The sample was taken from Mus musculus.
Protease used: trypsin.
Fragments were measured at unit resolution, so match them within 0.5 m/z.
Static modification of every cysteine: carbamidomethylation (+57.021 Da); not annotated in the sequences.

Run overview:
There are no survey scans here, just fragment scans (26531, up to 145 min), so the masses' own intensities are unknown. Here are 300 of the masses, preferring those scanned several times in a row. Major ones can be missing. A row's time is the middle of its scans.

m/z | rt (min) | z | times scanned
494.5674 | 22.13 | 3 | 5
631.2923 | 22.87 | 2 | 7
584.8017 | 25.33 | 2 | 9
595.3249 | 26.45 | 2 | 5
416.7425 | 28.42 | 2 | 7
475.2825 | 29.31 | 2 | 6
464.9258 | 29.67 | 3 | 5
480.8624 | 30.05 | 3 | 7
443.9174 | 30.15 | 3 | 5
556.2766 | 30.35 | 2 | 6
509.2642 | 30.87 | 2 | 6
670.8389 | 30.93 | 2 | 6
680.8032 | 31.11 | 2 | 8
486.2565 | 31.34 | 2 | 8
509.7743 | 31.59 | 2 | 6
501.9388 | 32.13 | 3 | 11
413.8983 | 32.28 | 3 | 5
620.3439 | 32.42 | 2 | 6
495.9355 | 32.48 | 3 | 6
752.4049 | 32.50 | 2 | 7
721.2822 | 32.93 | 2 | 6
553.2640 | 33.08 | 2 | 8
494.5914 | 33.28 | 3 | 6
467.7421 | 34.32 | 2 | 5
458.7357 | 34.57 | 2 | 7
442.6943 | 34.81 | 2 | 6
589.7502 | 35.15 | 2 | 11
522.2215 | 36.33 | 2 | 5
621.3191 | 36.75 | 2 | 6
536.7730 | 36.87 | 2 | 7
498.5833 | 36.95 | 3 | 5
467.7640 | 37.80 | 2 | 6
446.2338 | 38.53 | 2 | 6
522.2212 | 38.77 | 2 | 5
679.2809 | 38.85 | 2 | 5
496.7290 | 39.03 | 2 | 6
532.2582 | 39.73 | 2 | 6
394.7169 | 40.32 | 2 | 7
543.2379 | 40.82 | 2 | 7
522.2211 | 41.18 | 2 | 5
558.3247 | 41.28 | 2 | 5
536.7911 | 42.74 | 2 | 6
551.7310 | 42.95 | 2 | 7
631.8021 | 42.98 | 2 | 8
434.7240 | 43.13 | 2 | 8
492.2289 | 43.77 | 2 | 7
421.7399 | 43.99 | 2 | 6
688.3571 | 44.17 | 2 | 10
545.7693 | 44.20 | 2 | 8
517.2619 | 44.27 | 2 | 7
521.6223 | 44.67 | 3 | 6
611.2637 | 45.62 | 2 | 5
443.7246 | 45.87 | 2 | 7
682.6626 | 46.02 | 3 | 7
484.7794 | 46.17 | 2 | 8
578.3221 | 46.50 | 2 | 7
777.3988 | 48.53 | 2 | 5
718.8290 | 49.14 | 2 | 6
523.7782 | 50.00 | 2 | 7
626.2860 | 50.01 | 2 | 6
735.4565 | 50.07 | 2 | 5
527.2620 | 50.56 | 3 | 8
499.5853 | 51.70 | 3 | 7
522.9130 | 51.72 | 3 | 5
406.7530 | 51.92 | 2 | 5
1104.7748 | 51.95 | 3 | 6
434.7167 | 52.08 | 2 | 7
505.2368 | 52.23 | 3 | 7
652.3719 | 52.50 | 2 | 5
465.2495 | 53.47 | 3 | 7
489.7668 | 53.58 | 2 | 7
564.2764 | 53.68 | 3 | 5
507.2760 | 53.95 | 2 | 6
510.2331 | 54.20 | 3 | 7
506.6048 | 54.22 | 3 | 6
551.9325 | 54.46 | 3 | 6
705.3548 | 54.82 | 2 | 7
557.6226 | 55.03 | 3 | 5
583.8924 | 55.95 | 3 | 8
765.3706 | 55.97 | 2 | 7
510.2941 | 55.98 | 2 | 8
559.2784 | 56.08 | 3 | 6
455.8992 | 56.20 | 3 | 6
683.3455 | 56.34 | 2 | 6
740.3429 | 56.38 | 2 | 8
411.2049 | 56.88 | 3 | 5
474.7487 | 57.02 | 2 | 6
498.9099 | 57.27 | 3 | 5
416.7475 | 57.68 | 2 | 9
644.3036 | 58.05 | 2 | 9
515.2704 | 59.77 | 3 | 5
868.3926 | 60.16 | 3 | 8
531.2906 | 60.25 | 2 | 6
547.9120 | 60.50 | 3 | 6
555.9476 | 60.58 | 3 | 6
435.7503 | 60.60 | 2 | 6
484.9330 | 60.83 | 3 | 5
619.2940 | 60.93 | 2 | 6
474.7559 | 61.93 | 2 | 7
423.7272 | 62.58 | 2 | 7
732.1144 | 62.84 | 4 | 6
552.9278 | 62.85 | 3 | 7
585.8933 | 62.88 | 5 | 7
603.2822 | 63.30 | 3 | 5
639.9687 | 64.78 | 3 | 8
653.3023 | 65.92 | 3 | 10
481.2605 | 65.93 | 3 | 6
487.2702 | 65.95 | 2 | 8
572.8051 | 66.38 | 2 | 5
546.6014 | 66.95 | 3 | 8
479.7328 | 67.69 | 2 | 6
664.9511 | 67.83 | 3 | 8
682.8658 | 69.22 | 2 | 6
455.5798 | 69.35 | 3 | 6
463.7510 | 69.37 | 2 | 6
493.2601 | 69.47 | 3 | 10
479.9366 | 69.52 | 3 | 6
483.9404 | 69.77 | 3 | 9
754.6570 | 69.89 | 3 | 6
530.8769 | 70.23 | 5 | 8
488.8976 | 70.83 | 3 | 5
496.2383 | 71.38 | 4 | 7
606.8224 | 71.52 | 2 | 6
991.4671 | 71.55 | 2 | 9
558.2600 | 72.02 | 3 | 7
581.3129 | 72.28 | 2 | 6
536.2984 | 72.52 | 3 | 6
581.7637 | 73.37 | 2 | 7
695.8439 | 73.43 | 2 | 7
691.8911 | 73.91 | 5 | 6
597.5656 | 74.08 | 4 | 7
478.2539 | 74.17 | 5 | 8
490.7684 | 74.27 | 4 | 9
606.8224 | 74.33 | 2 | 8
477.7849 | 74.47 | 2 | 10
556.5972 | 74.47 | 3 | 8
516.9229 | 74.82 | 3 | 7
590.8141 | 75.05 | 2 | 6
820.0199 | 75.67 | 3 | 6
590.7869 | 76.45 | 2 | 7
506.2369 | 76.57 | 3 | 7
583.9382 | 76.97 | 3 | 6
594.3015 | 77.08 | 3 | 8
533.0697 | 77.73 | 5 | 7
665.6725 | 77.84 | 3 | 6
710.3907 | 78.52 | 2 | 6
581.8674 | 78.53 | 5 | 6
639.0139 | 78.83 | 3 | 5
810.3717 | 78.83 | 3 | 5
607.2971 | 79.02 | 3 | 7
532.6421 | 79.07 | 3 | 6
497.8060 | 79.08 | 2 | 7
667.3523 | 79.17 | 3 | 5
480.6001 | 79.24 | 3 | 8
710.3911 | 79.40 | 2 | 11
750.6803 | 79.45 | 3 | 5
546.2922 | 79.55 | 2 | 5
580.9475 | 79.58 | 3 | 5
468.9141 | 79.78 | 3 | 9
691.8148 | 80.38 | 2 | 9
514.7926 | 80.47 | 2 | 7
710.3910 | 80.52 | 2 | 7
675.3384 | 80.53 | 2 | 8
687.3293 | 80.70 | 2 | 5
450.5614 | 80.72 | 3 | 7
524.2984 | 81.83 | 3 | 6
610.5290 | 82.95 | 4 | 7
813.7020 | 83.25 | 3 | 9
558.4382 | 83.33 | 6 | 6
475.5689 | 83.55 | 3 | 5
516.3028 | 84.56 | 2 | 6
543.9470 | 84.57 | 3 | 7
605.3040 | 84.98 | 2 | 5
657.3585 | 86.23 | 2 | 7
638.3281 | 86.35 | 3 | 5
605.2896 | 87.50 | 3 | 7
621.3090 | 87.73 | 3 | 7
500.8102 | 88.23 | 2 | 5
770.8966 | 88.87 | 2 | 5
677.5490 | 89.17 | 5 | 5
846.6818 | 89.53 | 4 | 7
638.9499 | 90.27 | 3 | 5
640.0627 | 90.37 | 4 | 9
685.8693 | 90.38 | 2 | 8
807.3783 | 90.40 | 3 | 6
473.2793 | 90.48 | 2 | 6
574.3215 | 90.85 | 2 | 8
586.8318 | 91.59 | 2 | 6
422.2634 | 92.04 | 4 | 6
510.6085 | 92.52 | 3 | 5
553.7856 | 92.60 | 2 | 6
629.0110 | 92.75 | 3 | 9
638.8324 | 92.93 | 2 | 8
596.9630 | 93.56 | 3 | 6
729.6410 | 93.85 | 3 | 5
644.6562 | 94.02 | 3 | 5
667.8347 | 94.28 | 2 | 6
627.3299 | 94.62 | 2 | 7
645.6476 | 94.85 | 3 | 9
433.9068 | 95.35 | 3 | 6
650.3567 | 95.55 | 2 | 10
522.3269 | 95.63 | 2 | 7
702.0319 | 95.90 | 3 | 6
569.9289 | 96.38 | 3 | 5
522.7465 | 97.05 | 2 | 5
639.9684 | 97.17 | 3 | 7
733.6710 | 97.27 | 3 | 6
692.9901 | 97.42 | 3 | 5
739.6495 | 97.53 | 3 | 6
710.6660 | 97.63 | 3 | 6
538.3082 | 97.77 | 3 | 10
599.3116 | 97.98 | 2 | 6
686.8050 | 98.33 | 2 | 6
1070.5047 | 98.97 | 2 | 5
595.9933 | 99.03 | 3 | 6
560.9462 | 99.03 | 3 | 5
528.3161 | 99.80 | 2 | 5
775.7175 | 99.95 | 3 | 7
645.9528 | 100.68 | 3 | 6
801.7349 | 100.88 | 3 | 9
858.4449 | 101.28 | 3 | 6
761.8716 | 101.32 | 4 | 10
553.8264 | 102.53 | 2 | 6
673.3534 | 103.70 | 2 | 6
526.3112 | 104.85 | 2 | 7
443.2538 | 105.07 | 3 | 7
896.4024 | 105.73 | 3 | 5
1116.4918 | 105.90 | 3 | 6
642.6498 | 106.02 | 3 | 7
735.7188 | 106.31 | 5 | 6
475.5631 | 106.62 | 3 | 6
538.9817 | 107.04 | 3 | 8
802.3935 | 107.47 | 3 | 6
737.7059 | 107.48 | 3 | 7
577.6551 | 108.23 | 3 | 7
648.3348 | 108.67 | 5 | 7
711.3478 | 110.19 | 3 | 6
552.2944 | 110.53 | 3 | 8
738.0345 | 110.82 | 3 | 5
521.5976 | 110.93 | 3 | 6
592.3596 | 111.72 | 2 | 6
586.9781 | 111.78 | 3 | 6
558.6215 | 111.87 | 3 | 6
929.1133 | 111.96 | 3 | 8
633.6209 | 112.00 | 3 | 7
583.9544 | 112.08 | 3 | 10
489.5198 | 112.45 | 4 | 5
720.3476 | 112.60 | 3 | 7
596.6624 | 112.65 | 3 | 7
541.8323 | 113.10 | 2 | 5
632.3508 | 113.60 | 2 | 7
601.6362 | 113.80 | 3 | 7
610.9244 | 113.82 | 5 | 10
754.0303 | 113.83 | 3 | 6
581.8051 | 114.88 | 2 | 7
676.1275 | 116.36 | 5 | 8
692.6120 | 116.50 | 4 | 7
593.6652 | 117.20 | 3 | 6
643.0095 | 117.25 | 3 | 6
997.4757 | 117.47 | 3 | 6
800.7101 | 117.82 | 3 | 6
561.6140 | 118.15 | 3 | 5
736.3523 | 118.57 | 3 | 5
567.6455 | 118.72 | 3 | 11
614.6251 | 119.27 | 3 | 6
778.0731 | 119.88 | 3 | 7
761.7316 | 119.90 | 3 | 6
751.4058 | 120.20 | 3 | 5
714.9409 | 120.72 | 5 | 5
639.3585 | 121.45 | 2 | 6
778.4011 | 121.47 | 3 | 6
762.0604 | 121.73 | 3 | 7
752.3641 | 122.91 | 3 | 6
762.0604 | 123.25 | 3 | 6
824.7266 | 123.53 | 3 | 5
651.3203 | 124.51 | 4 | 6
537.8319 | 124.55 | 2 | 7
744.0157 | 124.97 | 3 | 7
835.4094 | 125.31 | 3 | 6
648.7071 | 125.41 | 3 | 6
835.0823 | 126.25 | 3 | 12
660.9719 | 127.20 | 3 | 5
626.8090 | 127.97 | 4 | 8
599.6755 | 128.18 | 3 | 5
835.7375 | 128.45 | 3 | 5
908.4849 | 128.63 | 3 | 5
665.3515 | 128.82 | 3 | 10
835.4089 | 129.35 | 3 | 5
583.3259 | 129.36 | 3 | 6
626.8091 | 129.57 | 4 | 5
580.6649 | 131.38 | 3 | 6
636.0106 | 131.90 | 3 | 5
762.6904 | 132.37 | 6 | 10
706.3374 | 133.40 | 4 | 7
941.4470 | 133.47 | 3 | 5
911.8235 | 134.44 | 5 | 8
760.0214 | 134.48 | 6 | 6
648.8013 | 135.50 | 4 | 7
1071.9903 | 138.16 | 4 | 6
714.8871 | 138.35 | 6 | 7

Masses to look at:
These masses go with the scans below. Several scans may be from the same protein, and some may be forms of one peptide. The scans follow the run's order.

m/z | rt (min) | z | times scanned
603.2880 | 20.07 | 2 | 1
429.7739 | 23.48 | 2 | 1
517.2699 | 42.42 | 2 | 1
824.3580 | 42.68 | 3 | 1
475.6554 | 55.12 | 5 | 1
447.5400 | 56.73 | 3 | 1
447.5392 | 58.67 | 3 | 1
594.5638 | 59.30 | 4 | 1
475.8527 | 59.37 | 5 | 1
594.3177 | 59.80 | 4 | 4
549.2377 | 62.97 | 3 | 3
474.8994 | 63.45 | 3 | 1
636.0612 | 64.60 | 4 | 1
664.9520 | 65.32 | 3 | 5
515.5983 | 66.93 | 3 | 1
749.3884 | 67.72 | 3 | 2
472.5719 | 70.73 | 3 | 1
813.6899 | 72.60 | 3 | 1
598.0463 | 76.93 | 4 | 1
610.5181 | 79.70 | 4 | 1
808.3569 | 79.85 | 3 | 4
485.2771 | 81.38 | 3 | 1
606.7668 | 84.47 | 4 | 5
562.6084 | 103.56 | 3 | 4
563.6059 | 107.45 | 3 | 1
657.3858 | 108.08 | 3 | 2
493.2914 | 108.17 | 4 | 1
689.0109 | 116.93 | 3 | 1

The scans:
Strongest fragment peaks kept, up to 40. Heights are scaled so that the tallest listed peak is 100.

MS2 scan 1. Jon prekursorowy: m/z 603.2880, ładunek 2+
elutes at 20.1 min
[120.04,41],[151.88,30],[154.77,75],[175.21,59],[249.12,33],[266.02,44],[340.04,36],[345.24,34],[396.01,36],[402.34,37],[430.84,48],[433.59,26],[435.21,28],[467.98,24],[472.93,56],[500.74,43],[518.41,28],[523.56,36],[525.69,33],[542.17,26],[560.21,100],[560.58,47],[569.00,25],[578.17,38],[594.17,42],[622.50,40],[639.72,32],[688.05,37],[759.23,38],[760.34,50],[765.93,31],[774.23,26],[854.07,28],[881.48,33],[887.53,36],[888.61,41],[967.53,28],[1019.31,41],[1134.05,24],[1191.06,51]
Interpreted peaks: 175.21 = y1 +R | 345.24 = y3 +AV | 560.21 = y5 +QS | 759.23 = y7 +AQ | 887.53 = y8 +Q | 774.23 = b7 | 542.17 = y5-H2O | 435.21 = y8-H2O++ | 594.17 = precursor-H2O++
Proposed peptide: GNM(+15.99)QAQQSAVR
ID confidence: 99%

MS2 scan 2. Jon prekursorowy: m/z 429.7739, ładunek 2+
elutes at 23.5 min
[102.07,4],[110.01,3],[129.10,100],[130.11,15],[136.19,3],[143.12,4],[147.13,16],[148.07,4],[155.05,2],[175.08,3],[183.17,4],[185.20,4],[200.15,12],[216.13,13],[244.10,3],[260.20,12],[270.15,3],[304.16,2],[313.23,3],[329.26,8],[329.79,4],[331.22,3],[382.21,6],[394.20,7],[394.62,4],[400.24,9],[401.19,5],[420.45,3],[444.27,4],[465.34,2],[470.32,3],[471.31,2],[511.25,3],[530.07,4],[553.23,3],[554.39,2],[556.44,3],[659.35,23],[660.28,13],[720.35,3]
Interpreted peaks: 147.13 = y1 +K | 260.20 = y2 +L | 331.22 = y3 +A | 444.27 = y4 +I | 659.35 = y6 +SQ | 200.15 = b2 +AK | 129.10 = y1-H2O | 313.23 = y3-H2O | 183.17 = b2-NH3 | 270.15 = b3-NH3 | 511.25 = b5-NH3 | 660.28 = y6 M+1
Proposed peptide: AKSQIALK
ID confidence: 90%

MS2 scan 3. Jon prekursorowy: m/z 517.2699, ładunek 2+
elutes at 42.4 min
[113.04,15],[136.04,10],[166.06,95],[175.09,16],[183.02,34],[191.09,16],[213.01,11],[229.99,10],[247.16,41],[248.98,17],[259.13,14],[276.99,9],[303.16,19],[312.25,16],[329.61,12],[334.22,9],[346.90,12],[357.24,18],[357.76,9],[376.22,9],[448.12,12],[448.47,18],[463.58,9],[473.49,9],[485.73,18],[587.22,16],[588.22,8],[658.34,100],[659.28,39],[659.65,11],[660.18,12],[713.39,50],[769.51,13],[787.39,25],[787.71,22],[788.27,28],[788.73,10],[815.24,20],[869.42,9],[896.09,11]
Interpreted peaks: 175.09 = y1 +R | 448.47 = y4 +TAT | 658.34 = y6 +PL | 329.61 = y6++ | 787.39 = y7 +E | 247.16 = b2 +VM(+15.99) | 376.22 = b3 +E | 259.13 = y2-NH3 | 659.28 = y6 M+1
Proposed peptide: VM(+15.99)EPLTATR
ID confidence: 99%

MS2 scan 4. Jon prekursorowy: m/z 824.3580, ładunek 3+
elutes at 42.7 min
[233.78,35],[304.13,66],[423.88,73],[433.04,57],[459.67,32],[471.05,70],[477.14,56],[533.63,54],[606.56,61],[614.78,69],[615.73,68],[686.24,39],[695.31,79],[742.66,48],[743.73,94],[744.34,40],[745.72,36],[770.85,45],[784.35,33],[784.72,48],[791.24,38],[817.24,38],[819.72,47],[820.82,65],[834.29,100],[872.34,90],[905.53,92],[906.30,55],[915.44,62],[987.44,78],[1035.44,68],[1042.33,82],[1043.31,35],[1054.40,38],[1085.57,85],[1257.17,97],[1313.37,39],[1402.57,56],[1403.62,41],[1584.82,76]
Interpreted peaks: 304.13 = y2 +ER | 433.04 = y3 +E | 834.29 = y6 +QCI | 905.53 = y7 +A | 1042.33 = y8 +H | 614.78 = y10++ +SV | 743.73 = y12++ +PC | 744.34 = b6 | 872.34 = b7 +Q | 819.72 = b14++ | 1043.31 = y8 M+1
Proposed peptide: SCRNPEQNPCSVHAQCIEER
ID confidence: 99%

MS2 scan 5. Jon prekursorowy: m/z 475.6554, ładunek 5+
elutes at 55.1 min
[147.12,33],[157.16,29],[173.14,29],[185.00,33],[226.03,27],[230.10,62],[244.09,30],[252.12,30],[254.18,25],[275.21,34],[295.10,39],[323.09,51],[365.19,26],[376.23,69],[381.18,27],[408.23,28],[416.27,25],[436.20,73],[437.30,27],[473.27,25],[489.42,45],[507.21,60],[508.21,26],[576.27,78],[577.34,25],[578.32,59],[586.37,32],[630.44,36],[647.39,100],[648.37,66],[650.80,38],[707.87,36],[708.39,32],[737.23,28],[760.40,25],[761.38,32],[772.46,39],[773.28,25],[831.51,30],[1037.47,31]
Interpreted peaks: 147.12 = y1 +K | 275.21 = y2 +K | 376.23 = y3 +T | 489.42 = y4 +I | 576.27 = y5 +S | 647.39 = y6 +A | 760.40 = y7 +I | 831.51 = y8 +A | 323.09 = b4 | 436.20 = b5 +I | 507.21 = b6 +A | 254.18 = b6++ | 578.32 = b7 +A | 473.27 = b10++ +PRN | 586.37 = b12++ +PE | 650.80 = b13++ +E | 707.87 = b14++ +N | 408.23 = a5 | 416.27 = b9++ or y8++ | 772.46 = b15++ or y14++ | 437.30 = b5 M+1 | 508.21 = b6 M+1 | 577.34 = y5 M+1
Proposed peptide: AGGHIAAPRNPEENEAIASITKK
ID confidence: 99%

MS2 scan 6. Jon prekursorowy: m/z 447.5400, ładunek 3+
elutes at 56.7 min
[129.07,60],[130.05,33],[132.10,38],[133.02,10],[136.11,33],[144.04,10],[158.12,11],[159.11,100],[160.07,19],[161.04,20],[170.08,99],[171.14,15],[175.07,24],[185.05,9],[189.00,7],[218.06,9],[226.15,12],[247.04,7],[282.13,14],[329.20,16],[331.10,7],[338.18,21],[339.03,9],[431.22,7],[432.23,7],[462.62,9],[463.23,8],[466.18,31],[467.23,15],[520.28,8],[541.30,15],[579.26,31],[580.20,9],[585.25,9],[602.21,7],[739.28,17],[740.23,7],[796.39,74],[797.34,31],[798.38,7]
Interpreted peaks: 175.07 = y1 +R | 338.18 = y2 +Y | 170.08 = y2++ | 466.18 = y3 +Q | 579.26 = y4 +L | 739.28 = y5 +C | 796.39 = y6 +G | 462.62 = y7++ +K | 520.28 = y8++ +D | 602.21 = b5 | 158.12 = y1-NH3 | 136.11 = Imm-Y | 159.11 = Imm-W | 580.20 = y4 M+1 | 740.23 = y5 M+1 | 797.34 = y6 M+1
Proposed peptide: WN(+0.98)DKGCLQYR
ID confidence: 95%

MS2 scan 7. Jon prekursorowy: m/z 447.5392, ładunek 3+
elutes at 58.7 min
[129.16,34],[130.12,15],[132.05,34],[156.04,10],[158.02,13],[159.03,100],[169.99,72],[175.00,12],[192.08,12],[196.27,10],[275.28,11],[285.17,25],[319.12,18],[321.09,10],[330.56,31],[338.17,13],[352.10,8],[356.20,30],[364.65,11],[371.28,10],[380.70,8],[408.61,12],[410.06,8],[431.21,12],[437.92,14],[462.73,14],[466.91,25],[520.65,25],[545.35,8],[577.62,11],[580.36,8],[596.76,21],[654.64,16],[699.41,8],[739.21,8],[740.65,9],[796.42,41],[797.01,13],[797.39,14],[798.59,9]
Same precursor as scan 6, but 2 min later. The peaks in common include scan 6's y1, y2, y2++, y5, y6, y7++ and y8++.
Interpreted peaks: 175.00 = y1 +R | 338.17 = y2 +Y | 169.99 = y2++ | 739.21 = y5 +CLQ | 796.42 = y6 +G | 462.73 = y7++ +K | 520.65 = y8++ +D | 577.62 = y9++ +N(+0.98) | 545.35 = b4 | 158.02 = y1-NH3 | 321.09 = y2-NH3 | 285.17 = b2-NH3 | 159.03 = Imm-W
Proposed peptide: WN(+0.98)DKGCLQYR
ID confidence: 55%
Close rivals: WNDKGCLQ(+0.98)YR (prob. 45%)

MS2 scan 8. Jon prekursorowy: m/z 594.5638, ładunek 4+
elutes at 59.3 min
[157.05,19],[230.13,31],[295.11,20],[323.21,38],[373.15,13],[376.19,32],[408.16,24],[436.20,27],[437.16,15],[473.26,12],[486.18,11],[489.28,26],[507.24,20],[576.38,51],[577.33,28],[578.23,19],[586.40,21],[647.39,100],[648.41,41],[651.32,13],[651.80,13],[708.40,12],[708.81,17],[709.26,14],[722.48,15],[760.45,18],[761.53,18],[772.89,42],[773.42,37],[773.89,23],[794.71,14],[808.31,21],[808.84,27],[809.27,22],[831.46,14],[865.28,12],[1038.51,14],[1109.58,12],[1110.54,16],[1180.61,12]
Relative to scan 5, the neutral mass is about 0.99 Da heavier. Shared peaks include scan 5's b6, b10++, b12++, y3, y4, y5, y6 and y7.
Interpreted peaks: 376.19 = y3 +TKK | 489.28 = y4 +I | 576.38 = y5 +S | 647.39 = y6 +A | 760.45 = y7 +I | 323.21 = b4 | 436.20 = b5 +I | 507.24 = b6 +A | 473.26 = b10++ | 586.40 = b12++ +PE | 651.32 = b13++ +E | 708.81 = b14++ +N(+0.98) | 808.84 = b16++ +EA | 865.28 = b17++ +I | 295.11 = a4 | 408.16 = a5 | 772.89 = y14++ or b15++ | 831.46 = y8 or b9 | 648.41 = y6 M+1
Proposed peptide: AGGHIAAPRNPEEN(+0.98)EAIASITKK
ID confidence: 50%
Close rivals: AGGHIAAPRN(+0.98)PEENEAIASITKK (prob. 35%)

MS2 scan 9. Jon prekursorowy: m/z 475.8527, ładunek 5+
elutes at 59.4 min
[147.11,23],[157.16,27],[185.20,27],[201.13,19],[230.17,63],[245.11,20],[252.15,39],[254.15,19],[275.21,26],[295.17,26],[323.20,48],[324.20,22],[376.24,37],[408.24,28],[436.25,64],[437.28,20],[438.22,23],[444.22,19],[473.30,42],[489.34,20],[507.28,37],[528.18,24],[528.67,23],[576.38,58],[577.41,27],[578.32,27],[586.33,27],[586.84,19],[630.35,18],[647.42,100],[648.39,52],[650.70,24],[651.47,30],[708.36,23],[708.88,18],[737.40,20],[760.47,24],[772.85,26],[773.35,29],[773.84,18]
Against scan 5, this peptide measures about 0.99 Da heavier. Recurring here: that scan's b14++, y1, y2, y3, y4, y5, y6 and y7.
Interpreted peaks: 147.11 = y1 +K | 275.21 = y2 +K | 376.24 = y3 +T | 489.34 = y4 +I | 576.38 = y5 +S | 647.42 = y6 +A | 760.47 = y7 +I | 323.20 = b4 | 436.25 = b5 +I | 507.28 = b6 +A | 254.15 = b6++ | 578.32 = b7 +A | 473.30 = b10++ +PRN | 586.33 = b12++ +PE | 650.70 = b13++ +E | 708.36 = b14++ +N(+0.98) | 630.35 = y6-NH3 | 295.17 = a4 | 408.24 = a5 | 772.85 = b15++ or y14++ | 437.28 = b5 M+1 | 577.41 = y5 M+1 | 648.39 = y6 M+1
Proposed peptide: AGGHIAAPRNPEEN(+0.98)EAIASITKK
ID confidence: 70%
Close rivals: AGGHIAAPRN(+0.98)PEENEAIASITKK (prob. 25%)

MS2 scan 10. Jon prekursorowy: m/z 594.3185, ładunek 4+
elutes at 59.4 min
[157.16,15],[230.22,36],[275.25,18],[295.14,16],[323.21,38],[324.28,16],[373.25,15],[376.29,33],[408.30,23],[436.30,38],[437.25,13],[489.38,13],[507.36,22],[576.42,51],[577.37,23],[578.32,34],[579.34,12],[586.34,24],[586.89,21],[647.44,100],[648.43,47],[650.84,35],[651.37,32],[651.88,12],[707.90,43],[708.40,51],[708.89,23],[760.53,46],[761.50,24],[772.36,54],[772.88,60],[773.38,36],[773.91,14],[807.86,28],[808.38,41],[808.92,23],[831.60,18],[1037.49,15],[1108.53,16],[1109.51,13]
The same neutral mass as scan 5, in a different charge state, but 4 min later. Shared peaks include that scan's b14++, y2, y3, y4, y5, y6, y7 and y8.
Interpreted peaks: 275.25 = y2 +KK | 376.29 = y3 +T | 489.38 = y4 +I | 576.42 = y5 +S | 647.44 = y6 +A | 760.53 = y7 +I | 831.60 = y8 +A | 323.21 = b4 | 436.30 = b5 +I | 507.36 = b6 +A | 578.32 = b7 +A | 586.34 = b12++ | 650.84 = b13++ +E | 707.90 = b14++ +N | 808.38 = b16++ +EA | 295.14 = a4 | 408.30 = a5 | 772.36 = b15++ or y14++ | 437.25 = b5 M+1 | 577.37 = y5 M+1 | 579.34 = b7 M+1 | 648.43 = y6 M+1 | 761.50 = y7 M+1
Proposed peptide: AGGHIAAPRNPEENEAIASITKK
ID confidence: 99%

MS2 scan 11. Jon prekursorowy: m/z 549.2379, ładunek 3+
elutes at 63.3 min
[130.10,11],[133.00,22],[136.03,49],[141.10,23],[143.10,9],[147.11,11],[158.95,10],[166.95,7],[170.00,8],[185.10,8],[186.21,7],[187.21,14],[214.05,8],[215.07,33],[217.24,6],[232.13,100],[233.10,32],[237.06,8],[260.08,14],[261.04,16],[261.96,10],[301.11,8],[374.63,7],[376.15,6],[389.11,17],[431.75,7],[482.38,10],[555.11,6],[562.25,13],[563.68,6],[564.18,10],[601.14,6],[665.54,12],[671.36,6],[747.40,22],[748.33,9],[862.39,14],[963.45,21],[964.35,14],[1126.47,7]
Interpreted peaks: 147.11 = y1 +K | 376.15 = y3 +ND | 562.25 = y4 +W | 747.40 = y6 +GK | 374.63 = y6++ | 862.39 = y7 +D | 431.75 = y7++ | 963.45 = y8 +T | 482.38 = y8++ | 1126.47 = y9 +Y | 564.18 = y9++ | 260.08 = b2 +CV | 389.11 = b3 +E | 130.10 = y1-NH3 | 133.00 = a1 | 232.13 = a2 | 136.03 = Imm-Y | 158.95 = Imm-W | 748.33 = y6 M+1 | 964.35 = y8 M+1
Proposed peptide: CVEMYTDGKWNDK
ID confidence: 99%

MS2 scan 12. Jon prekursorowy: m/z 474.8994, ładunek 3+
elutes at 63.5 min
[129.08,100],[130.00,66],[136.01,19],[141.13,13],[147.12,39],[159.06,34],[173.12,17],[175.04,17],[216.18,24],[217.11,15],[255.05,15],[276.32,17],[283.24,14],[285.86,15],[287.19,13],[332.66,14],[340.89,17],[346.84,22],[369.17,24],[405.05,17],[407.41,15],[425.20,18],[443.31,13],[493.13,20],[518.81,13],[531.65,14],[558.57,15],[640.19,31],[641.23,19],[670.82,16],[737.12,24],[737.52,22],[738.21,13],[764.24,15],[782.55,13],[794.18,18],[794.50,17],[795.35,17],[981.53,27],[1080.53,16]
Interpreted peaks: 147.12 = y1 +K | 276.32 = y2 +E | 493.13 = y4 +CG | 640.19 = y5 +F | 737.52 = y6 +P | 369.17 = y6++ | 794.18 = y7 +G | 129.08 = b2 +AG | 216.18 = b3 +S | 443.31 = b5 +KV | 425.20 = b5-H2O | 159.06 = Imm-W
Proposed peptide: AGSKVWGPFCGEK
ID confidence: 99%

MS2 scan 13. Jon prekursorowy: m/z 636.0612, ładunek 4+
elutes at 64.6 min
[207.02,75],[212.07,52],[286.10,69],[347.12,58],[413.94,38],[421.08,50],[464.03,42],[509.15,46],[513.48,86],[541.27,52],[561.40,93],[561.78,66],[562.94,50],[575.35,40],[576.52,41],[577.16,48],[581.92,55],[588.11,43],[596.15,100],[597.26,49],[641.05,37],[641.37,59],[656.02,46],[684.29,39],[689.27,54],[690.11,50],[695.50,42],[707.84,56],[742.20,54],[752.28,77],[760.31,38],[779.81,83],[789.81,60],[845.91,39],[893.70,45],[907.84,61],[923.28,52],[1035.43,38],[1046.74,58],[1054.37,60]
Interpreted peaks: 347.12 = y3 +ATR | 695.50 = y6 +NSF | 752.28 = y7 +G | 641.05 = y12++ | 286.10 = b2 +ER | 212.07 = b3++ +H | 577.16 = b5 +PG | 513.48 = b9++ | 789.81 = b22+++
Proposed peptide: ERHPGSFDVVHVKDAN(+0.98)GNSFATR
ID confidence: 85%

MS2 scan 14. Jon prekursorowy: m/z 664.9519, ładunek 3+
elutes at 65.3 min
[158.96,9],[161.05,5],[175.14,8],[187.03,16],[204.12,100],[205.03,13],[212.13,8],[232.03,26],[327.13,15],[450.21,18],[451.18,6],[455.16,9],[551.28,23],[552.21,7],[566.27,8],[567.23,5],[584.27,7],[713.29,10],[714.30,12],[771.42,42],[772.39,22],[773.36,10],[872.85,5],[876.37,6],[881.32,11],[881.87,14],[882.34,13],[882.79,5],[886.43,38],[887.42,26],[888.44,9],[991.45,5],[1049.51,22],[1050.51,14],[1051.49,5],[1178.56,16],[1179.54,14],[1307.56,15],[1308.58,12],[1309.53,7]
Interpreted peaks: -
Proposed peptide: not identified

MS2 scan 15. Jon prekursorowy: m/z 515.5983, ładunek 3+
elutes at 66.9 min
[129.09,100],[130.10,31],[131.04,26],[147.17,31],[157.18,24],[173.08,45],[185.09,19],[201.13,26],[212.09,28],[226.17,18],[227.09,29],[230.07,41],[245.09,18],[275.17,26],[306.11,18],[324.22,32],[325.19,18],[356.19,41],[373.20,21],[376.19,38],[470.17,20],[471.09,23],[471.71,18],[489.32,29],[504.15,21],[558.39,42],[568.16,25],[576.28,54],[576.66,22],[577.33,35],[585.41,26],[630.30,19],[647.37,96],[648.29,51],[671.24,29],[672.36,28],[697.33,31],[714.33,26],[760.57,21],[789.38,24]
Compared with scan 5, the neutral mass is about 829.47 Da lighter. Shared peaks include that scan's y1, y2, y3, y4, y5, y6 and y7.
Interpreted peaks: 147.17 = y1 +K | 275.17 = y2 +K | 376.19 = y3 +T | 489.32 = y4 +I | 576.28 = y5 +S | 647.37 = y6 +A | 324.22 = y6++ | 760.57 = y7 +I | 212.09 = b2 +NP | 470.17 = b4 +EE | 714.33 = b6 +N(+0.98)E | 585.41 = b11++ | 129.09 = y1-H2O | 568.16 = b5-NH3 | 648.29 = y6 M+1
Proposed peptide: NPEEN(+0.98)EAIASITKK
ID confidence: 85%
Close rivals: N(+0.98)PEENEAIASITKK (prob. 10%)

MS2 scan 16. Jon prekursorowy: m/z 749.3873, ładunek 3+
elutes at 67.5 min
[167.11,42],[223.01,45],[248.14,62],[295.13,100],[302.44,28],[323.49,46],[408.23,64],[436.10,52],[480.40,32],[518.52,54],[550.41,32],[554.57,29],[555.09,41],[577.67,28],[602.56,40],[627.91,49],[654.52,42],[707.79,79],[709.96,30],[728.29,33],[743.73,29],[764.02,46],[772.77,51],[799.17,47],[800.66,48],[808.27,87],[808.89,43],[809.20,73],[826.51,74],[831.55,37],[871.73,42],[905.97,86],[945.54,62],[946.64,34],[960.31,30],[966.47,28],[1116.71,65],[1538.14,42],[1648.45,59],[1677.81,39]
Compared with scan 5, the neutral mass is about 128.10 Da lighter. Shared peaks include that scan's b5 and b14++. Moved by the same mass: that scan's y3 to 248.14 (y2 here).
Interpreted peaks: 248.14 = y2 +TK | 905.97 = y17++ | 436.10 = b5 | 831.55 = b9 | 945.54 = b10 +N | 707.79 = b14++ | 772.77 = b15++ +E | 808.27 = b16++ +A | 577.67 = b12-H2O++ or b12-NH3++ | 743.73 = precursor-H2O+++
Proposed peptide: AGGHIAAPRNPEENEAIASITK
ID confidence: 90%

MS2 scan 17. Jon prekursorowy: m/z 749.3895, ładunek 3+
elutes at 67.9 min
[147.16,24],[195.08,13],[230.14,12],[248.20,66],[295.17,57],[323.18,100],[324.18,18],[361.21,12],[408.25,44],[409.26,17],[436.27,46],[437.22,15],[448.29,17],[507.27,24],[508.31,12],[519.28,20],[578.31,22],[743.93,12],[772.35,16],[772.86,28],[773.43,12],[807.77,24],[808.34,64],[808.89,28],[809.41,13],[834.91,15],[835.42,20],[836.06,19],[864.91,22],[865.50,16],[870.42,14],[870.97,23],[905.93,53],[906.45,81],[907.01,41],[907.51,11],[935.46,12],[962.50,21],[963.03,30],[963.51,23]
Same precursor as scan 16 and at about the same time. Recurring here: scan 16's b5, b15++, b16++, y2 and y17++.
Interpreted peaks: 147.16 = y1 +K | 248.20 = y2 +T | 361.21 = y3 +I | 448.29 = y4 +S | 519.28 = y5 +A | 835.42 = y15++ | 870.42 = y16++ +A | 906.45 = y17++ +A | 962.50 = y18++ +I | 323.18 = b4 | 436.27 = b5 +I | 507.27 = b6 +A | 578.31 = b7 +A | 772.86 = b15++ | 808.34 = b16++ +A | 864.91 = b17++ +I | 230.14 = y2-H2O | 295.17 = a4 | 408.25 = a5 | 437.22 = b5 M+1
Proposed peptide: AGGHIAAPRNPEENEAIASITK
ID confidence: 99%

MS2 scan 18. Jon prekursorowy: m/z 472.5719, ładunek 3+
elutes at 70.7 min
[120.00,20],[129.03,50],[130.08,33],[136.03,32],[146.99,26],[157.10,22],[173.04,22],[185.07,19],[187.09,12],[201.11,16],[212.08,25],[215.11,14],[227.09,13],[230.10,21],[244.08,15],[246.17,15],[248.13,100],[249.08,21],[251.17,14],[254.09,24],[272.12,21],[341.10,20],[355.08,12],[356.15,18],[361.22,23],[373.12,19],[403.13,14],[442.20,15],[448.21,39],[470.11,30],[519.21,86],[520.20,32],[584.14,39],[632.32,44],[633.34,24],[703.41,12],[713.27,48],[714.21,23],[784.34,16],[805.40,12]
Against scan 17, the neutral mass is about 830.45 Da lighter. Shared peaks include scan 17's y1, y2, y3, y4 and y5.
Interpreted peaks: 146.99 = y1 +K | 248.13 = y2 +T | 361.22 = y3 +I | 448.21 = y4 +S | 519.21 = y5 +A | 632.32 = y6 +I | 703.41 = y7 +A | 212.08 = b2 +NP | 341.10 = b3 +E | 470.11 = b4 +E | 584.14 = b5 +N | 713.27 = b6 +E | 784.34 = b7 +A | 129.03 = y1-H2O | 230.10 = y2-H2O | 520.20 = y5 M+1 | 633.34 = y6 M+1 | 714.21 = b6 M+1
Proposed peptide: NPEENEAIASITK
ID confidence: 99%

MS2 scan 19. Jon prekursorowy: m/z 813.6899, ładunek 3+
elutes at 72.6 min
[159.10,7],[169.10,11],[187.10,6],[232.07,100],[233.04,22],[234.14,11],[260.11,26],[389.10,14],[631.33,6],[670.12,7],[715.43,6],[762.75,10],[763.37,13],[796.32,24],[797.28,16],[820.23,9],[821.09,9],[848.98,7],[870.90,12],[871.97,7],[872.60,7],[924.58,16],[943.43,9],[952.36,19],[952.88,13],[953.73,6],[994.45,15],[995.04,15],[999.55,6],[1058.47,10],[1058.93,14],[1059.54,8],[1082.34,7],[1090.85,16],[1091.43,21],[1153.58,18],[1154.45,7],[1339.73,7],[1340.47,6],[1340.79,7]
Interpreted peaks: 796.32 = y6 | 924.58 = y7 +K | 1153.58 = y9 +ND | 1339.73 = y10 +W | 670.12 = y10++ | 762.75 = y12++ +GK | 820.23 = y13++ +D | 870.90 = y14++ +T | 952.36 = y15++ +Y | 1090.85 = y17++ +EM(+15.99) | 260.11 = b2 +CV | 389.10 = b3 +E | 943.43 = y15-H2O++ | 1082.34 = b9-H2O | 232.07 = a2 | 159.10 = Imm-W | 1154.45 = y9 M+1
Proposed peptide: CVEM(+15.99)YTDGKWNDKGCLQYR
ID confidence: 99%

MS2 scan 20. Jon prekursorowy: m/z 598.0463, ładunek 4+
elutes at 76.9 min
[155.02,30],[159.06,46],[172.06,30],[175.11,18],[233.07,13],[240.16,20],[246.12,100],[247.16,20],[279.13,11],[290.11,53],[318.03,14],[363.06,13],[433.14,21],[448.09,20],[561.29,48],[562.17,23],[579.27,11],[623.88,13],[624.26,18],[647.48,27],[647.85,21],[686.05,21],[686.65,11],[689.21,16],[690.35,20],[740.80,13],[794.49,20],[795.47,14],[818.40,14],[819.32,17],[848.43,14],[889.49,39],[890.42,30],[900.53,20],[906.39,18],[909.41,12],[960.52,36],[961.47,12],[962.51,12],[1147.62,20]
Interpreted peaks: 175.11 = y1 +R | 246.12 = y2 +A | 561.29 = y5 +ISD | 818.40 = y7 +EK | 889.49 = y8 +A | 960.52 = y9 +A | 647.48 = y19+++ | 686.05 = y20+++ +D | 172.06 = b2 +GN | 155.02 = b2-NH3 | 318.03 = b3-NH3 | 433.14 = b4-NH3 | 848.43 = a8 | 448.09 = y4 or y13-H2O+++ | 906.39 = b18-NH3++ or b18-H2O++ | 159.06 = Imm-W | 562.17 = y5 M+1 | 961.47 = y9 M+1
Proposed peptide: GNYDAAQRGPGGVWAAEKISDAR
ID confidence: 99%

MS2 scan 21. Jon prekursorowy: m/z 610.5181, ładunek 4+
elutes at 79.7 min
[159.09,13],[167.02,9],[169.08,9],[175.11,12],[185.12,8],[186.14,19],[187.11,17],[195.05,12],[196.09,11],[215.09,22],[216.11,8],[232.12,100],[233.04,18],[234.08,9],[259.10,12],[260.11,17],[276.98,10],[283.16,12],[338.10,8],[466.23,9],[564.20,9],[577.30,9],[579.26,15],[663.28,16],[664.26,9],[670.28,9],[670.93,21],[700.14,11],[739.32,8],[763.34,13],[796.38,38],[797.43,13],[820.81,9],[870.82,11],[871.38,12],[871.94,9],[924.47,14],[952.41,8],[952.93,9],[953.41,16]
The same neutral mass as scan 19, in a different charge state, but 7 min later. Recurring here: that scan's b2, y6, y7, y10++ and y14++.
Interpreted peaks: 175.11 = y1 +R | 338.10 = y2 +Y | 466.23 = y3 +Q | 579.26 = y4 +L | 739.32 = y5 +C | 796.38 = y6 +G | 924.47 = y7 +K | 577.30 = y9++ +ND | 670.28 = y10++ +W | 763.34 = y12++ +GK | 871.38 = y14++ +TD | 952.93 = y15++ +Y | 260.11 = b2 +CV | 232.12 = a2 | 159.09 = Imm-W | 797.43 = y6 M+1
Proposed peptide: CVEM(+15.99)YTDGKWNDKGCLQYR
ID confidence: 99%

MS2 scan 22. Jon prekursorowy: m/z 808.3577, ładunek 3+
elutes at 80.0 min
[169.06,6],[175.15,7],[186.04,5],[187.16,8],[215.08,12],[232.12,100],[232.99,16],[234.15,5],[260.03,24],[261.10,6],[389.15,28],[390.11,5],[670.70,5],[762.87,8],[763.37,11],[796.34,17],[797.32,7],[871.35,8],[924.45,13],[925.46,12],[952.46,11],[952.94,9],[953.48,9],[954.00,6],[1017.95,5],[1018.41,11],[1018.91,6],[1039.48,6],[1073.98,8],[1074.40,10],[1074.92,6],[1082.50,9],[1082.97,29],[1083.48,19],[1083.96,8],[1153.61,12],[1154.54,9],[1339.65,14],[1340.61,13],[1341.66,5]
Against scan 21, this peptide measures about 15.99 Da lighter. Recurring here: scan 21's b2, y1, y6, y7, y12++ and y15++.
Interpreted peaks: 175.15 = y1 +R | 796.34 = y6 | 924.45 = y7 +K | 1039.48 = y8 +D | 1153.61 = y9 +N | 1339.65 = y10 +W | 762.87 = y12++ +GK | 952.46 = y15++ +YTD | 1018.41 = y16++ +M | 1082.97 = y17++ +E | 260.03 = b2 +CV | 389.15 = b3 +E | 232.12 = a2 | 390.11 = b3 M+1 | 797.32 = y6 M+1 | 1154.54 = y9 M+1 | 1340.61 = y10 M+1
Proposed peptide: CVEMYTDGKWNDKGCLQYR
ID confidence: 99%

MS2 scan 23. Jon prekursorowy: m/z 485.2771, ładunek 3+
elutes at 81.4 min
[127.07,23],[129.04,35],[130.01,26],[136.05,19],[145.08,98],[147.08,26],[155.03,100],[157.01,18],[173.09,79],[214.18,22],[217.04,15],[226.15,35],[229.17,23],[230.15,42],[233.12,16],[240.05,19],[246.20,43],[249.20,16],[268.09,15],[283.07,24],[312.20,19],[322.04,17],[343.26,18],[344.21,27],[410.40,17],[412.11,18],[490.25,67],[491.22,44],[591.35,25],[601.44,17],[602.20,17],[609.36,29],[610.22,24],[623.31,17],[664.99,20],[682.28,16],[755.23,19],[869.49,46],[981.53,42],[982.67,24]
Interpreted peaks: 147.08 = y1 +K | 246.20 = y2 +V | 490.25 = y4 +PF | 981.53 = y8 | 173.09 = b2 +AT | 129.04 = y1-H2O | 229.17 = y2-NH3 | 609.36 = y5-H2O | 155.03 = b2-H2O | 226.15 = b3-H2O | 145.08 = a2 | 982.67 = y8 M+1
Proposed peptide: ATATQLLQHPFVK
ID confidence: 95%

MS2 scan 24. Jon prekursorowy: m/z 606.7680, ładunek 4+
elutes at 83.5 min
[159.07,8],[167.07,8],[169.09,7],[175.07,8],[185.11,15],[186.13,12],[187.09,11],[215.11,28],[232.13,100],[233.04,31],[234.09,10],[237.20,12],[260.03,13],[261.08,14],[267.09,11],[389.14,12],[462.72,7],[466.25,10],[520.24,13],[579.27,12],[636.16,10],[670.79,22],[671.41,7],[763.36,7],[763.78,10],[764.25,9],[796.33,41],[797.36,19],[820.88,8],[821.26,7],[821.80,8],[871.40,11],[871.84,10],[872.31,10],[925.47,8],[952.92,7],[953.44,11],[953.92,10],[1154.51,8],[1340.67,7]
Compared with scan 22, this peptide measures about 0.99 Da heavier. The peaks in common include scan 22's b2, b3, y1, y6 and y15++.
Interpreted peaks: 175.07 = y1 +R | 466.25 = y3 +QY | 579.27 = y4 +L | 796.33 = y6 +GC | 462.72 = y7++ +K | 1154.51 = y9 +N(+0.98)D | 1340.67 = y10 +W | 670.79 = y10++ | 763.78 = y12++ +GK | 820.88 = y13++ +D | 871.40 = y14++ +T | 952.92 = y15++ +Y | 260.03 = b2 +CV | 389.14 = b3 +E | 232.13 = a2 | 520.24 = b4 or y8++ | 159.07 = Imm-W | 797.36 = y6 M+1
Proposed peptide: CVEMYTDGKWN(+0.98)DKGCLQYR
ID confidence: 95%

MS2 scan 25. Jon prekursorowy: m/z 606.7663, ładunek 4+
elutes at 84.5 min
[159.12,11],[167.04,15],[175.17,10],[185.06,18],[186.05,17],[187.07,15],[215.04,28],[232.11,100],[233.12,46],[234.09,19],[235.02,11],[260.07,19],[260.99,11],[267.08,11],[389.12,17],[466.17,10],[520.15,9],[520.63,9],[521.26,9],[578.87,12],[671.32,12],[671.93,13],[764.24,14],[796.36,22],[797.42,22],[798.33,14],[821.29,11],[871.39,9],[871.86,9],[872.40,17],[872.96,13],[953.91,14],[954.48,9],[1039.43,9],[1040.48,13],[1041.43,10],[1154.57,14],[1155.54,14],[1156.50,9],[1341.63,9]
Same precursor as scan 24. Shared peaks include scan 24's b2, b3, y1, y3, y6, y9, y13++ and y14++.
Interpreted peaks: 175.17 = y1 +R | 466.17 = y3 +QY | 796.36 = y6 +GCL | 1039.43 = y8 +DK | 1154.57 = y9 +N(+0.98) | 821.29 = y13++ | 871.86 = y14++ +T | 260.07 = b2 +CV | 389.12 = b3 +E | 520.15 = b4 +M | 232.11 = a2 | 159.12 = Imm-W
Proposed peptide: CVEMYTDGKWN(+0.98)DKGCLQYR
ID confidence: 90%

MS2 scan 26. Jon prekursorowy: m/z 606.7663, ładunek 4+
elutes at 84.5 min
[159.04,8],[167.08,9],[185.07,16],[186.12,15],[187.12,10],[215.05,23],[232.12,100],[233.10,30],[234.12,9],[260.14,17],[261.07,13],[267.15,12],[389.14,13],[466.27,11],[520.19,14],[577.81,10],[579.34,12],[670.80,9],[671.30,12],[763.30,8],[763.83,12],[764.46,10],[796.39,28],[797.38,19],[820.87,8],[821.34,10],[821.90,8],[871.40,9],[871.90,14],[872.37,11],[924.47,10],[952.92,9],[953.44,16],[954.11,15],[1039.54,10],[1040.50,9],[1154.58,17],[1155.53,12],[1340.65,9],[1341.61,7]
Same precursor as scan 25 and at about the same time. Recurring here: scan 25's b2, b3, b4, y3, y6, y8, y9 and y13++.
Interpreted peaks: 466.27 = y3 +QYR | 579.34 = y4 +L | 796.39 = y6 +GC | 924.47 = y7 +K | 1039.54 = y8 +D | 1154.58 = y9 +N(+0.98) | 577.81 = y9++ | 1340.65 = y10 +W | 671.30 = y10++ | 763.83 = y12++ +GK | 821.34 = y13++ +D | 952.92 = y15++ +YT | 260.14 = b2 +CV | 389.14 = b3 +E | 520.19 = b4 +M | 232.12 = a2 | 871.40 = y14++ or a7 | 159.04 = Imm-W | 797.38 = y6 M+1 | 1155.53 = y9 M+1 | 1341.61 = y10 M+1
Proposed peptide: CVEMYTDGKWN(+0.98)DKGCLQYR
ID confidence: 98%

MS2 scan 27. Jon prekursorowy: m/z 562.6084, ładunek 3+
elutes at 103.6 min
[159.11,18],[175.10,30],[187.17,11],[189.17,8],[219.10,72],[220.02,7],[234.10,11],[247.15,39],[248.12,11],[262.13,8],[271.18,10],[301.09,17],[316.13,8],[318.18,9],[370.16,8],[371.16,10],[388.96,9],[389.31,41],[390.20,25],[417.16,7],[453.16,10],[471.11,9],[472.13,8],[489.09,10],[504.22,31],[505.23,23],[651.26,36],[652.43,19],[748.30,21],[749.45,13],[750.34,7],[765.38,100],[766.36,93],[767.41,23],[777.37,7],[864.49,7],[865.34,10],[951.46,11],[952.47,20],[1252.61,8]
Interpreted peaks: 175.10 = y1 +R | 389.31 = y3 +TI | 504.22 = y4 +D | 651.26 = y5 +F | 766.36 = y6 +N(+0.98) | 865.34 = y7 +V | 952.47 = y8 +S | 247.15 = b2 +VF | 271.18 = y2-NH3 | 371.16 = y3-H2O | 316.13 = b3-H2O | 417.16 = b4-H2O | 219.10 = a2 | 652.43 = y5 M+1 | 767.41 = y6 M+1
Proposed peptide: VFSTNGQSVN(+0.98)FDTIR
ID confidence: 50%
Close rivals: VFSTN(+0.98)GQSVNFDTIR (prob. 45%)

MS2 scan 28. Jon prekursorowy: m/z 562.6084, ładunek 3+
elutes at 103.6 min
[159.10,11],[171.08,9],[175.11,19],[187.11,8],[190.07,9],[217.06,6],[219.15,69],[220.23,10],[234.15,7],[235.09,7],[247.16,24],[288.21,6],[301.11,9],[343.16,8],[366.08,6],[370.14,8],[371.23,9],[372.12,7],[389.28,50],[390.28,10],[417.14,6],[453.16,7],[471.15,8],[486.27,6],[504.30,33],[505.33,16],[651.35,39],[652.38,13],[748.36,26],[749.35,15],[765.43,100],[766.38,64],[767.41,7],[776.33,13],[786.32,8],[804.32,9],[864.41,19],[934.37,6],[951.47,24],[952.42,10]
Interpreted peaks: 175.11 = y1 +R | 288.21 = y2 +I | 389.28 = y3 +T | 504.30 = y4 +D | 651.35 = y5 +F | 765.43 = y6 +N | 864.41 = y7 +V | 951.47 = y8 +S | 247.16 = b2 +VF | 371.23 = y3-H2O | 486.27 = y4-H2O | 748.36 = y6-NH3 | 934.37 = y8-NH3 | 417.14 = b4-H2O | 804.32 = b8-H2O | 219.15 = a2 | 390.28 = y3 M+1 | 652.38 = y5 M+1 | 749.35 = y6-NH3 M+1 | 766.38 = y6 M+1 | 952.42 = y8 M+1
Proposed peptide: VFSTN(+0.98)GQSVNFDTIR
ID confidence: 85%

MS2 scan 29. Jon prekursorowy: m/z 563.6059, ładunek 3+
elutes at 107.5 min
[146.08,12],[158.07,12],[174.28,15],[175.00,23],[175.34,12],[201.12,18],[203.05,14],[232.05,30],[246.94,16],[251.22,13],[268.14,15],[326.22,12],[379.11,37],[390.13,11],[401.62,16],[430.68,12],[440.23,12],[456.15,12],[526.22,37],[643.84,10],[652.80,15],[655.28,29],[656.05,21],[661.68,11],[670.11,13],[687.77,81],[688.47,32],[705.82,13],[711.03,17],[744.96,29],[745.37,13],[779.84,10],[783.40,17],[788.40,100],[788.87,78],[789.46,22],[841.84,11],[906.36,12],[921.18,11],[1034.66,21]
Interpreted peaks: 175.00 = y1 +R | 232.05 = y2 +G | 379.11 = y3 +F | 526.22 = y4 +F | 655.28 = y5 +E | 783.40 = y6 +Q | 687.77 = y11++ | 744.96 = y12++ +D | 788.40 = y13++ +S | 201.12 = b2 +IS | 906.36 = b8 | 158.07 = y1-NH3
Proposed peptide: ISDARESFQEFFGR
ID confidence: 99%

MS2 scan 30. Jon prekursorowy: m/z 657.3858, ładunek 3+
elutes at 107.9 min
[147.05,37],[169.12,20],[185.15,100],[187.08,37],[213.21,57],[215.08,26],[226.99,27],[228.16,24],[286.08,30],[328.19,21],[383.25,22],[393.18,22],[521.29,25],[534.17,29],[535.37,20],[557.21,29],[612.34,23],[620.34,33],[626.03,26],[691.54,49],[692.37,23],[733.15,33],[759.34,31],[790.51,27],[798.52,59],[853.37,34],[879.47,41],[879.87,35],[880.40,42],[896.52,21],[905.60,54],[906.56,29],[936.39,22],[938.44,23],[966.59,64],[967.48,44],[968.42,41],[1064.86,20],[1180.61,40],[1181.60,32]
Interpreted peaks: 147.05 = y1 +K | 393.18 = y3 +VF | 521.29 = y4 +K | 620.34 = y5 +V | 691.54 = y6 +A | 790.51 = y7 +V | 905.60 = y8 +D | 879.47 = y17++ | 936.39 = y18++ +L | 213.21 = b2 +VL | 328.19 = b3 +D | 798.52 = b8 | 966.59 = b10 +PA | 1180.61 = b12 +VD | 185.15 = a2 | 692.37 = y6 M+1 | 906.56 = y8 M+1 | 967.48 = b10 M+1 | 1181.60 = b12 M+1
Proposed peptide: VLDAVRGSPAVDVAVKVFK
ID confidence: 99%

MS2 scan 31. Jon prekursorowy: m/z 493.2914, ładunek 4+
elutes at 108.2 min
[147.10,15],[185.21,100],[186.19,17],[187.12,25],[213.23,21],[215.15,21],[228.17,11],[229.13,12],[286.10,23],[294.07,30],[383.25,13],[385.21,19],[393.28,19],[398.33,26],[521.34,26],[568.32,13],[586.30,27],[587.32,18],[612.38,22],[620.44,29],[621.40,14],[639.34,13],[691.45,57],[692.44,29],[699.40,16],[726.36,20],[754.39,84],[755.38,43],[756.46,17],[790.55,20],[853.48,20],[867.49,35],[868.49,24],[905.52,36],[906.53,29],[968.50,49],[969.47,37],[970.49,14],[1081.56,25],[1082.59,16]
The same neutral mass as scan 30, in a different charge state and at about the same time. Recurring here: that scan's b2, y1, y3, y4, y5, y6, y7 and y8.
Interpreted peaks: 147.10 = y1 +K | 294.07 = y2 +F | 393.28 = y3 +V | 521.34 = y4 +K | 620.44 = y5 +V | 691.45 = y6 +A | 790.55 = y7 +V | 905.52 = y8 +D | 213.23 = b2 +VL | 185.21 = a2 | 621.40 = y5 M+1 | 692.44 = y6 M+1
Proposed peptide: VLDAVRGSPAVDVAVKVFK
ID confidence: 99%

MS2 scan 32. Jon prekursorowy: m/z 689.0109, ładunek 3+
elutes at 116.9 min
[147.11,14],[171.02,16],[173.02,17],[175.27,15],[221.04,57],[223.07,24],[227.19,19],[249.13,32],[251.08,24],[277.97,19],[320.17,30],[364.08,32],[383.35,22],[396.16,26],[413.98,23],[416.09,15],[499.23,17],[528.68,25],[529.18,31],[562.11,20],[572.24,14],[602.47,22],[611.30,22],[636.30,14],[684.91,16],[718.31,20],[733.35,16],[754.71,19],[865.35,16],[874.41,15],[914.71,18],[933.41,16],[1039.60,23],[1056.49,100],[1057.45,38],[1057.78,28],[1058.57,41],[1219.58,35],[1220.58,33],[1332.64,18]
Interpreted peaks: 175.27 = y1 +R | 1056.49 = y8 | 529.18 = y8++ | 1219.58 = y9 +Y | 1332.64 = y10 +I | 499.23 = y11+++ +Y | 221.04 = b2 +YG | 320.17 = b3 +V | 733.35 = b6 +YSY | 1057.45 = y8 M+1
Proposed peptide: YGVYSYIYPNKDWIQR
ID confidence: 99%

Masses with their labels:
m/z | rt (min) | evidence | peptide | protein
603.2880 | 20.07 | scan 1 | GNM(+15.99)QAQQSAVR | Ppan
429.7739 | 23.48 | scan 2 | AKSQIALK | -
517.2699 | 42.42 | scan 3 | VM(+15.99)EPLTATR | Ppan
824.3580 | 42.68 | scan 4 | SCRNPEQNPCSVHAQCIEER | Thbs4
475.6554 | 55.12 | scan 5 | AGGHIAAPRNPEENEAIASITKK | Sftpa1
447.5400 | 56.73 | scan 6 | WN(+0.98)DKGCLQYR | Sftpa1
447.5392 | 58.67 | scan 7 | WN(+0.98)DKGCLQYR (site uncertain) | Sftpa1
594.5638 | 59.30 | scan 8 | AGGHIAAPRNPEEN(+0.98)EAIASITKK (site uncertain) | Sftpa1
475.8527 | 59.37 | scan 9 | AGGHIAAPRNPEEN(+0.98)EAIASITKK (site uncertain) | Sftpa1
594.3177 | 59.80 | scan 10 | AGGHIAAPRNPEENEAIASITKK | Sftpa1
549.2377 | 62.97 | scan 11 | CVEMYTDGKWNDK | Sftpa1
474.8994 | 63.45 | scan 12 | AGSKVWGPFCGEK | Masp1
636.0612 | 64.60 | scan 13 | ERHPGSFDVVHVKDAN(+0.98)GNSFATR | Rps4x
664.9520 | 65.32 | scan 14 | unknown | -
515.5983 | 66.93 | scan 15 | NPEEN(+0.98)EAIASITKK (site uncertain) | Sftpa1
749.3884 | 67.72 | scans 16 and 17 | AGGHIAAPRNPEENEAIASITK | Sftpa1
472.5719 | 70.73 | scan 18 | NPEENEAIASITK | Sftpa1
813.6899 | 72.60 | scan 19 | CVEM(+15.99)YTDGKWNDKGCLQYR | Sftpa1
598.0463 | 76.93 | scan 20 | GNYDAAQRGPGGVWAAEKISDAR | Saa2
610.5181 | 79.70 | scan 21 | CVEM(+15.99)YTDGKWNDKGCLQYR | Sftpa1
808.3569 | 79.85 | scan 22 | CVEMYTDGKWNDKGCLQYR | Sftpa1
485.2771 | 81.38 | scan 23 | ATATQLLQHPFVK | Stk4
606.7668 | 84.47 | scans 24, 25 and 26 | CVEMYTDGKWN(+0.98)DKGCLQYR | Sftpa1
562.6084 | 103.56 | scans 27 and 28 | VFSTN(+0.98)GQSVNFDTIR | Sftpa1
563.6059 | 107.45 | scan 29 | ISDARESFQEFFGR | Saa2
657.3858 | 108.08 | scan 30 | VLDAVRGSPAVDVAVKVFK | Ttr
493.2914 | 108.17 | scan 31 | VLDAVRGSPAVDVAVKVFK | Ttr
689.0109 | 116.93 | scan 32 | YGVYSYIYPNKDWIQR | Masp1

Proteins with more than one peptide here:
- Scans 1 and 3: 2 peptides of Suppressor of SWI4 1 homolog (Ppan, Q91YU8). These scans cover residues 53-61 and 261-271 of its 470 residues.
- Scans 5, 6, 7, 8, 9, 10, 11, 15, 16, 17, 18, 19, 21, 22, 24, 25, 26, 27 and 28: 8 peptides of Pulmonary surfactant-associated protein A (Sftpa1, P35242). These scans cover residues 138-152, 158-180 and 224-242 of its 248 residues.
- Scans 12 and 32: 2 peptides of Mannan-binding lectin serine protease 1 (Masp1, P98064). These scans cover residues 256-268 and 683-698 of its 704 residues.
- Scans 20 and 29: 2 peptides of Serum amyloid A-2 protein (Saa2, P05367). These scans cover residues 58-89 of its 122 residues.